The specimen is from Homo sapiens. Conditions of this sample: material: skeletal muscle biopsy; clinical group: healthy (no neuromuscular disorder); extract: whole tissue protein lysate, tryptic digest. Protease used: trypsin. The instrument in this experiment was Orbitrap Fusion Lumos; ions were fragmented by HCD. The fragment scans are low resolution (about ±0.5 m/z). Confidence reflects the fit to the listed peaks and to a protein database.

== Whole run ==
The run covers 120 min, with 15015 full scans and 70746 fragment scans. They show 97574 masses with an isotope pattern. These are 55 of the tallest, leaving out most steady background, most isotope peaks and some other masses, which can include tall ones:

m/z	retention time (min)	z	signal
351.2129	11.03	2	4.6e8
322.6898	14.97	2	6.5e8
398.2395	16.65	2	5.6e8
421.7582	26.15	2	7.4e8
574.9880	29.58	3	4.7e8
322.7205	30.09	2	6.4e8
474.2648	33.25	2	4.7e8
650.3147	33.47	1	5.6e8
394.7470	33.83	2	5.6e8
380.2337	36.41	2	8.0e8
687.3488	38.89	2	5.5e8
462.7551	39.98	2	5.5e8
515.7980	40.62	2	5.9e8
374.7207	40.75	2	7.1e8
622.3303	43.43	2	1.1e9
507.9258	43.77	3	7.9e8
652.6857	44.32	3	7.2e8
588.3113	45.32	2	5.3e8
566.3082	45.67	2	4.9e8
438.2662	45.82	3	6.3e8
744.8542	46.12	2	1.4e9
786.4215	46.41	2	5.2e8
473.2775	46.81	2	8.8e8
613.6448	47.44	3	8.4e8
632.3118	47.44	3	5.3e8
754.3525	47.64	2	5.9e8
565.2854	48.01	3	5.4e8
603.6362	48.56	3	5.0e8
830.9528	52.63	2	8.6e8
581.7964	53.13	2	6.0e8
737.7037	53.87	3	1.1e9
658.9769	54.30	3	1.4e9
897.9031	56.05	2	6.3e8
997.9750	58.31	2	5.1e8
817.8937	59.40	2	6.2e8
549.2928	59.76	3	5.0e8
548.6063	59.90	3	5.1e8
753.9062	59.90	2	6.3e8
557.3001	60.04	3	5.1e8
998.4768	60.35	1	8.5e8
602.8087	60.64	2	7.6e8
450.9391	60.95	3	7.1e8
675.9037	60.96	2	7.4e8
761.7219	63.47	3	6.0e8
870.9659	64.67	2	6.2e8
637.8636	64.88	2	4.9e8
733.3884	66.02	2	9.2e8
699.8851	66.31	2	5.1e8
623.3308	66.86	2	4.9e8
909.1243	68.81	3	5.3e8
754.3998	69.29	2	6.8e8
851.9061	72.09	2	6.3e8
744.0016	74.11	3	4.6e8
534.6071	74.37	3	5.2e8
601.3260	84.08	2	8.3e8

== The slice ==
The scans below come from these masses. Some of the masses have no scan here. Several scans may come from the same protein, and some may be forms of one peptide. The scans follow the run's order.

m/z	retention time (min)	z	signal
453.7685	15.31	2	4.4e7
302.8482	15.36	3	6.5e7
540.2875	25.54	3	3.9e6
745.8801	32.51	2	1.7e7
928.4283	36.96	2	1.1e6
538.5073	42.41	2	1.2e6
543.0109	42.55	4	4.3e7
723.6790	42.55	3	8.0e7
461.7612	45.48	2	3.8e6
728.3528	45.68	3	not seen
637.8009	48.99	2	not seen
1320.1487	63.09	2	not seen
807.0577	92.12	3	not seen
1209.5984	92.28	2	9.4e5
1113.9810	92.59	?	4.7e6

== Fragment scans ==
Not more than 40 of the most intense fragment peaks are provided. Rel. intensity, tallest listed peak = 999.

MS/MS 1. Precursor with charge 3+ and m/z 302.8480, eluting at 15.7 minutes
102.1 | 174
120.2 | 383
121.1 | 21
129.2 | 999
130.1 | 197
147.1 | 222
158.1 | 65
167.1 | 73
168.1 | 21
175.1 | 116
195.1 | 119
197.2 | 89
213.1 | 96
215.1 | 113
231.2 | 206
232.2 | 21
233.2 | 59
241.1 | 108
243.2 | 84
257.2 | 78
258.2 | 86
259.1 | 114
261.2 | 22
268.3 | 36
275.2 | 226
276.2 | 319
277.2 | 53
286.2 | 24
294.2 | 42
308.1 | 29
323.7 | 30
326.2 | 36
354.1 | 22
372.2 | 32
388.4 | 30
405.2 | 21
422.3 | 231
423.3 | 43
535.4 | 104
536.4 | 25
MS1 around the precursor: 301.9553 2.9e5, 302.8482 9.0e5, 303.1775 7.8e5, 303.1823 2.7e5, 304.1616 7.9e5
Fragment matches: y(1)-H2O+ 129.2, F immonium 120.2, y(3)+ 422.3, y(2)+ 275.2, y(1)+ 147.1, a(2)+ 215.1, y(4)+ 535.4, y(2)-NH3+ 258.2, b(2)+ 243.2, y(2)-H2O+ 257.2, y(3)+ isotope 423.3, y(4)++ 268.3, b(3)+ 372.2, y(4)+ isotope 536.4, y(3)-NH3+ 405.2
What it could be:
1. IEEIFKK (prob. 90%)
2. KKMQMLK (prob. 10%)
The evidence is split between these peptides.

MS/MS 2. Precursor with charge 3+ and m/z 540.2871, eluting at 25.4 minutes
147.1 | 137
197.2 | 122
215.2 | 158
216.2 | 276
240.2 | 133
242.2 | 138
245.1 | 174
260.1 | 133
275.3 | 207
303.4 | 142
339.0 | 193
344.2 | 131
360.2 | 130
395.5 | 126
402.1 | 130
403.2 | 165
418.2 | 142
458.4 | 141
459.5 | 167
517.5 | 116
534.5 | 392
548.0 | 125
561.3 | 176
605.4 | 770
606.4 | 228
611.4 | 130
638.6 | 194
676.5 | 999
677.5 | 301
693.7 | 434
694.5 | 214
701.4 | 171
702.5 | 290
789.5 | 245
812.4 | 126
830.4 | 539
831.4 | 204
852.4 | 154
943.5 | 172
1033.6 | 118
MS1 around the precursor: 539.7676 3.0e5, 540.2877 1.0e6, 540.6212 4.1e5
Fragment matches: y(6)+ 676.5, y(5)+ 605.4, b(7)+ 830.4, y(6)+ isotope 677.5, y(12)++ 702.5, b(2)+ 216.2, y(7)+ 789.5, y(5)+ isotope 606.4, y(2)+ 275.3, b(7)+ isotope 831.4, y(11)++ 638.6, y(6)++ 339.0, b(8)+ 943.5, b(6)+ 701.4, y(3)+ 403.2, y(5)++ 303.4, y(1)+ 147.1, b(3)+ 344.2, b(7)-H2O+ 812.4, y(7)++ 395.5, y(9)+ 1033.6, y(9)++ 517.5
What it could be:
1. SKQLEDELAAMQKK (prob. 99%)
Source protein: Tropomyosin alpha-3 chain (TPM3, P06753)

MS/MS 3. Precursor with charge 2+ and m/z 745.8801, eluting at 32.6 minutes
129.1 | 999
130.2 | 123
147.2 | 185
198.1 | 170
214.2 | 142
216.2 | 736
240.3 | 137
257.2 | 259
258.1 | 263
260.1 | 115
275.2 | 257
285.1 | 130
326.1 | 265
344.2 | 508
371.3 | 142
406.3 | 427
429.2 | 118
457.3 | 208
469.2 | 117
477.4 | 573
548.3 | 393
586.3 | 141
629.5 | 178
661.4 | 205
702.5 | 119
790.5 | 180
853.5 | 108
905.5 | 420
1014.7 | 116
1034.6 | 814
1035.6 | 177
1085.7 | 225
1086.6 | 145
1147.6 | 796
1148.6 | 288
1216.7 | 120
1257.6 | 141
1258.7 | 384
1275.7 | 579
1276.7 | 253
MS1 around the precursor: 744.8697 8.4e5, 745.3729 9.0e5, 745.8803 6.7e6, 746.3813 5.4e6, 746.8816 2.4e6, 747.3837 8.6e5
Relative to scan 2, the neutral mass is about 128.09 Da lighter. Recurring here: that scan's b(2)+, b(3)+ and y(1)+. Moved by the same mass: that scan's y(3)+ to 275.2 (y(2)+ here), y(5)+ to 477.4 (y(4)+ here), y(6)+ to 548.3 (y(5)+ here), y(7)+ to 661.4 (y(6)+ here), y(9)+ to 905.5 (y(8)+ here).
Fragment matches: y(1)-H2O+ 129.1, y(9)+ 1034.6, y(10)+ 1147.6, b(2)+ 216.2, y(11)+ 1275.7, y(4)+ 477.4, b(3)+ 344.2, y(3)+ 406.3, y(8)+ 905.5, y(5)+ 548.3, y(11)-NH3+ 1258.7, y(10)+ isotope 1148.6, b(3)-H2O+ 326.1, y(2)-NH3+ 258.1, y(2)-H2O+ 257.2, y(2)+ 275.2, y(11)+ isotope 1276.7, b(10)+ 1085.7, b(4)+ 457.3, y(6)+ 661.4, y(1)+ 147.2, y(7)+ 790.5, y(11)-H2O++ 629.5, y(9)+ isotope 1035.6, b(2)-H2O+ 198.1, b(10)+ isotope 1086.6, b(5)+ 586.3, y(11)-H2O+ 1257.6, b(11)+ 1216.7, y(12)++ 702.5, b(9)+ 1014.7
What it could be:
1. SKQLEDELAAMQK (prob. 99%)
Source protein: Tropomyosin alpha-3 chain (TPM3, P06753)

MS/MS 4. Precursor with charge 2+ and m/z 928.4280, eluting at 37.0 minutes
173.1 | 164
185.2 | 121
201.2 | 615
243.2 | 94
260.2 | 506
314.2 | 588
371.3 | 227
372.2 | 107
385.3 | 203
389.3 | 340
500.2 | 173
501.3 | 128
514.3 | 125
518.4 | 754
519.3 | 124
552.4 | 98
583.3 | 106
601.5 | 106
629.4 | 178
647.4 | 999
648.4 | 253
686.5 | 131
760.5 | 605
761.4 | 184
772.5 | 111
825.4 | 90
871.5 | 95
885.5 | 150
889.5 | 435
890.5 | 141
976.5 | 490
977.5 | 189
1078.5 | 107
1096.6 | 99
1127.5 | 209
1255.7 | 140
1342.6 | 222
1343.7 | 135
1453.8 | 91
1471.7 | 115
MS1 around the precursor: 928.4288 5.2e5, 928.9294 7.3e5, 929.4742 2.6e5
Fragment matches: y(5)+ 647.4, y(4)+ 518.4, b(2)+ 201.2, y(6)+ 760.5, b(3)+ 314.2, y(2)+ 260.2, y(8)+ 976.5, y(7)+ 889.5, y(3)+ 389.3, y(5)+ isotope 648.4, y(3)-H2O+ 371.3, y(11)+ 1342.6, y(9)+ 1127.5, b(4)+ 385.3, y(8)+ isotope 977.5, y(6)+ isotope 761.4, y(5)-H2O+ 629.4, y(4)-H2O+ 500.2, a(2)+ 173.1, y(7)+ isotope 890.5, y(10)+ 1255.7, y(11)+ isotope 1343.7, b(5)+ 514.3, y(4)+ isotope 519.3, y(12)+ 1471.7, b(10)-H2O+ 1078.5, b(6)-H2O+ 583.3, b(6)+ 601.5, b(10)+ 1096.6, y(7)-H2O+ 871.5, y(2)-NH3+ 243.2, y(12)-H2O+ 1453.8
What it could be:
1. AELAESKC(triox)SELEEELK (prob. 90%)
Source protein: Tropomyosin alpha-3 chain (TPM3, P06753)

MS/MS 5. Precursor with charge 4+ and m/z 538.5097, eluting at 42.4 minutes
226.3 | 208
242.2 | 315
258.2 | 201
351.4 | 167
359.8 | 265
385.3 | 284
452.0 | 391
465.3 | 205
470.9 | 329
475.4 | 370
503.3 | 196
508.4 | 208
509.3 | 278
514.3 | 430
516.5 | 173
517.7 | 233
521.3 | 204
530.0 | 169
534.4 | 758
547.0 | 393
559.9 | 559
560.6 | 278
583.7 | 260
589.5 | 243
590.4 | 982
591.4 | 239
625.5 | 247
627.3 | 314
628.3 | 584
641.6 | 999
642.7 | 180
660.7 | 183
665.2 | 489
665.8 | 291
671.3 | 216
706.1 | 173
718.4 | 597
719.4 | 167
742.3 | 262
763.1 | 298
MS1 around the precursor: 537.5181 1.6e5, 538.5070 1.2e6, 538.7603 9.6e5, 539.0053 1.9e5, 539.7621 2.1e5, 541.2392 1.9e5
Fragment matches: none
What it could be: unknown

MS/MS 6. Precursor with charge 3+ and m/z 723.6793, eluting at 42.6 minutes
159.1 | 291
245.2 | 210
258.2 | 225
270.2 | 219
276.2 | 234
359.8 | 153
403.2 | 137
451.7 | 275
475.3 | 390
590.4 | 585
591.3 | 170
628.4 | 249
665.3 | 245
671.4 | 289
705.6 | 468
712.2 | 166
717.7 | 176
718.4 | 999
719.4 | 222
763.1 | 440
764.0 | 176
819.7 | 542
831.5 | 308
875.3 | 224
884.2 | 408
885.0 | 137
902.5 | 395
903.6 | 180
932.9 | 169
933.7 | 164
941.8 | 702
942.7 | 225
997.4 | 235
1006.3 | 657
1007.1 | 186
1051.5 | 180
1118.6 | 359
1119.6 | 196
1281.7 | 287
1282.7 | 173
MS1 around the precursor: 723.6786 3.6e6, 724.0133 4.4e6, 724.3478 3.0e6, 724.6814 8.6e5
Fragment matches: y(6)+ 718.4, y(16)++ 941.8, y(17)++ 1006.3, y(5)+ 590.4, y(14)++ 819.7, y(12)++ 705.6, y(13)++ 763.1, y(15)++ 884.2, y(8)+ 902.5, y(4)+ 475.3, y(10)+ 1118.6, y(7)+ 831.5, b(2)+ 159.1, y(17)+++ 671.4, y(11)+ 1281.7, y(16)+++ 628.4, y(2)+ 276.2, y(2)-H2O+ 258.2, y(6)+ isotope 719.4, b(3)-H2O+ 270.2, y(10)+ isotope 1119.6, y(8)+ isotope 903.6, b(9)+ 1051.5, y(11)+ isotope 1282.7, y(5)+ isotope 591.3, y(6)++ 359.8, b(4)+ 403.2
What it could be:
1. GTEDELDKYSEALKDAQEK (prob. 99%)
Source protein: Tropomyosin alpha-3 chain (TPM3, P06753) (or a close relative)

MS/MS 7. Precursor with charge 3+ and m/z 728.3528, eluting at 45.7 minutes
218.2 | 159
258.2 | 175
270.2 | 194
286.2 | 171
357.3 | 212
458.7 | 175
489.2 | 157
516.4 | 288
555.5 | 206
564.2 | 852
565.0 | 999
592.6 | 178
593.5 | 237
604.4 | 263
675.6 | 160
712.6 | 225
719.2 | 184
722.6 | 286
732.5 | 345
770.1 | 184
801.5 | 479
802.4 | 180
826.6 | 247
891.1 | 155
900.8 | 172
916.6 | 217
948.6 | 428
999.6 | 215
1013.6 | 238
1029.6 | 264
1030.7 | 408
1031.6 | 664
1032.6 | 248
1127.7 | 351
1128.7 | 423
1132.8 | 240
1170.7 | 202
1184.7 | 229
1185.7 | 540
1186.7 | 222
Against scan 6, this peptide measures about 14.02 Da heavier. Moved by the same mass: scan 6's y(4)+ to 489.2, y(5)+ to 604.4, y(6)+ to 732.5, y(8)+ to 916.6, y(10)+ to 1132.8.
Fragment matches: y(16)++ 948.6, y(6)+ 732.5, prec-H2O+++ 722.6, y(5)+ 604.4, y(14)++ 826.6, y(10)+ 1132.8, y(12)++ 712.6, y(8)+ 916.6, b(3)-H2O+ 270.2, y(13)++ 770.1, y(4)+ 489.2, y(15)++ 891.1
What it could be:
1. GTEDELDKYSEALKDAQE(me)K (prob. 60%)
2. GTEDELDKYSEALKD(me)AQEK (prob. 10%)
3. GTEDELDKYSEALKDAQEK(me) (prob. 5%)
4. other (prob. 25%)
The fragments leave the site open.
Source protein: Tropomyosin alpha-3 chain (TPM3, P06753) (or a close relative), if the peptide is right

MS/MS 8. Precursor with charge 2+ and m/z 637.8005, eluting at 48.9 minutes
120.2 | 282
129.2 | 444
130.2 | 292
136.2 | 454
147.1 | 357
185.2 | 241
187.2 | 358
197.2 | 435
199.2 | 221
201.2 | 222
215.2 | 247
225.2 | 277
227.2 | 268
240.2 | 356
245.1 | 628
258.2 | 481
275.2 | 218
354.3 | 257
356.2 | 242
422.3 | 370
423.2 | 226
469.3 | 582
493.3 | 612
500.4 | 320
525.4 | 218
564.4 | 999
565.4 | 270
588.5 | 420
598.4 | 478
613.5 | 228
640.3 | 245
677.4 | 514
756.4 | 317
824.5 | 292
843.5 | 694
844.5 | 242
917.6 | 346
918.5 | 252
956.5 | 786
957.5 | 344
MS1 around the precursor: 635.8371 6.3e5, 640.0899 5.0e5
Fragment matches: y(5)+ 564.4, y(4)+ 493.3, b(4)+ 469.3, y(6)+ 677.4, b(5)+ 598.4, y(1)-H2O+ 129.2, a(2)+ 197.2, y(3)+ 422.3, y(1)+ 147.1, b(2)+ 225.2, y(5)+ isotope 565.4, b(3)+ 354.3, y(2)+ 275.2
What it could be:
1. (pyro)-QLEDELAAM(ox)QK (prob. 99%)
Source protein: Tropomyosin alpha-3 chain (TPM3, P06753)

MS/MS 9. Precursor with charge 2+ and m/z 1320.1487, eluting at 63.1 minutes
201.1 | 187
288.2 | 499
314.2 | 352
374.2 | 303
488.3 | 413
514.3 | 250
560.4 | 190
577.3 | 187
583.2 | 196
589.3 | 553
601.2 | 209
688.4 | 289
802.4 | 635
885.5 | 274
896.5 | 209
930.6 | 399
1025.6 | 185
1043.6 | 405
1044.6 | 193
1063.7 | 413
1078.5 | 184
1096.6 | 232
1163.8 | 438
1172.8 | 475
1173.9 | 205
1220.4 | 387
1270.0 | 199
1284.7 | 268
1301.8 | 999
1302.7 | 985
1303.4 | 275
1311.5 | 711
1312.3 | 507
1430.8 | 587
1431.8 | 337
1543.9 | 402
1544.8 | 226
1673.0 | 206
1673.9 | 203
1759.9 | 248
Compared with scan 4, this peptide measures about 783.44 Da heavier. The peaks in common include scan 4's b(2)+, b(3)+, b(5)+, b(6)+ and b(10)+. Moved by the same mass: scan 4's y(2)+ to 1043.6 (y(9)+ here), y(3)+ to 1172.8 (y(10)+ here), y(4)+ to 1301.8 (y(11)+ here), y(5)+ to 1430.8 (y(12)+ here), y(6)+ to 1543.9 (y(13)+ here).
Fragment matches: y(11)+ 1301.8, y(11)+ isotope 1302.7, prec-H2O++ 1311.5, y(7)+ 802.4, y(12)+ 1430.8, y(5)+ 589.3, y(10)+ 1172.8, y(20)++ 1163.8, y(18)++ 1063.7, y(4)+ 488.3, y(9)+ 1043.6, y(13)+ 1543.9, y(8)+ 930.6, y(21)++ 1220.4, b(3)+ 314.2, y(12)+ isotope 1431.8, y(3)+ 374.2, y(6)+ 688.4, y(11)-NH3+ or y(22)++ 1284.7, b(5)+ 514.3, y(15)+ 1759.9, b(10)+ 1096.6, y(13)+ isotope 1544.8, b(6)+ 601.2, y(14)+ 1673.0, y(10)+ isotope 1173.9, y(14)+ isotope 1673.9, b(6)-H2O+ 583.2, y(9)+ isotope 1044.6, b(2)+ 201.1, y(9)-H2O+ 1025.6, b(10)-H2O+ 1078.5
What it could be:
1. AELAESKC(triox)SELEEELKNVTNNLK (prob. 70%)
2. other (prob. 30%)
Source protein: Tropomyosin alpha-3 chain (TPM3, P06753), if the peptide is right

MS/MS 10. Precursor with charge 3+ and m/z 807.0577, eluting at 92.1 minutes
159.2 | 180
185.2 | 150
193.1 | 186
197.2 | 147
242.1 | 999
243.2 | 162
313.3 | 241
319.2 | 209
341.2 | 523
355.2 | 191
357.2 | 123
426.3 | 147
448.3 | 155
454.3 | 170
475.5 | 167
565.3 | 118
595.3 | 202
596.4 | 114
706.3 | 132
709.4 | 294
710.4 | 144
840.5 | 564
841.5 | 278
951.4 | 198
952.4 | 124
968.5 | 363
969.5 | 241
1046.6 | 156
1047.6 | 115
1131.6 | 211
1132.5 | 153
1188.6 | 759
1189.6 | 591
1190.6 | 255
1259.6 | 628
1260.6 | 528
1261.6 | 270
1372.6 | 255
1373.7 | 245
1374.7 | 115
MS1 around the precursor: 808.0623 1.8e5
Fragment matches: b(3)+ 242.1, y(10)+ 1189.6, b(4)+ 341.2, y(7)+ 841.5, y(10)+ isotope 1190.6, a(4)+ 313.3, y(8)+ 969.5, y(3)+ 319.2, y(5)+ 595.3, y(8)-H2O+ 951.4, W immonium 159.2, b(5)+ 454.3, b(10)+ 1046.6, y(4)+ 448.3, y(9)+ 1132.5, a(5)+ 426.3, y(6)+ 710.4, b(10)+ isotope 1047.6
What it could be:
1. GALVLGYEGWLAGYQMN(deam)FETAK (prob. 45%)
2. GALVLGYEGWLAGYQ(deam)MNFETAK (prob. 35%)
3. GALVLGYEGWLAGYQMNFETAK picked at isotope +1 (prob. 10%)
Source protein: Non-selective voltage-gated ion channel VDAC1 (VDAC1, P21796)

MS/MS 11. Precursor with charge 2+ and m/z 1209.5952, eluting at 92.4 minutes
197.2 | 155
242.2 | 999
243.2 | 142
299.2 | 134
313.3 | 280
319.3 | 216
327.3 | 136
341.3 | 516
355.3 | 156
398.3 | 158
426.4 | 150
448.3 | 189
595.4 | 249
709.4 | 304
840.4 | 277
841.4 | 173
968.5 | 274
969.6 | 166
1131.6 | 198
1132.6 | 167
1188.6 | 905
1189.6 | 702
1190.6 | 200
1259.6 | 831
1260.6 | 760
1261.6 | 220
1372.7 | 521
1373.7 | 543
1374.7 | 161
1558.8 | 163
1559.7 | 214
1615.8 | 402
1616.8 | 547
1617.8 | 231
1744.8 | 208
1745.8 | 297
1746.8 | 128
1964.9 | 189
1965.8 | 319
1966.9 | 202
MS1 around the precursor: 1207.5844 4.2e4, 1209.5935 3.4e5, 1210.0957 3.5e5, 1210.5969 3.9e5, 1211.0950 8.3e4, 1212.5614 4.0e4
Fragment matches: b(3)+ 242.2, y(10)+ 1188.6, y(11)+ 1259.6, y(11)+ isotope 1260.6, y(10)+ isotope 1189.6, y(12)+ isotope 1373.7, y(12)+ 1372.7, b(4)+ 341.3, y(14)+ 1615.8, y(6)+ 709.4, a(4)+ 313.3, y(7)+ 840.4, y(8)+ 968.5, y(5)+ 595.4, y(3)+ 319.3, y(15)+ 1744.8, y(9)+ 1131.6, y(4)+ 448.3, y(17)+ 1964.9, y(7)+ isotope 841.4, y(9)+ isotope 1132.6, y(8)+ isotope 969.6, y(13)+ 1558.8, a(5)+ 426.4
What it could be:
1. GALVLGYEGWLAGYQMNFETAK (prob. 99%)
Source protein: Non-selective voltage-gated ion channel VDAC1 (VDAC1, P21796)

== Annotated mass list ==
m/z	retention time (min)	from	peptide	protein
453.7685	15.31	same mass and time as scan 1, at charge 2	IEEIFKK	-
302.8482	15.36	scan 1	IEEIFKK	-
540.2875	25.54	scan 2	SKQLEDELAAMQKK	TPM3
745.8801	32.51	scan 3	SKQLEDELAAMQK	TPM3
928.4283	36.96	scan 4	AELAESKC(triox)SELEEELK	TPM3
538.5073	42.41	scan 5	unknown	-
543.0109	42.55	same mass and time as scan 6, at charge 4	GTEDELDKYSEALKDAQEK	TPM3 (or a close relative)
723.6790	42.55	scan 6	GTEDELDKYSEALKDAQEK	TPM3 (or a close relative)
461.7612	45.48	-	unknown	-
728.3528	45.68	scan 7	GTEDELDKYSEALKDAQE(me)K (uncertain)	TPM3 (or a close relative), if the peptide is right
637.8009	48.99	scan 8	(pyro)-QLEDELAAM(ox)QK	TPM3
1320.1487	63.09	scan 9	AELAESKC(triox)SELEEELKNVTNNLK (uncertain)	TPM3, if the peptide is right
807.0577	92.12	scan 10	GALVLGYEGWLAGYQMN(deam)FETAK (modification uncertain)	VDAC1
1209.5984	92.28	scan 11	GALVLGYEGWLAGYQMNFETAK	VDAC1
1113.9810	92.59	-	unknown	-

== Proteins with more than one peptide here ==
- Scans 2, 3, 4, 6 and 8: 5 peptides of Tropomyosin alpha-3 chain (TPM3, P06753). These scans cover residues 37-50, 53-71 and 184-199 of its 285 residues. 1 of the peptides could also come from a close relative. Scans 7 and 9 may belong here too.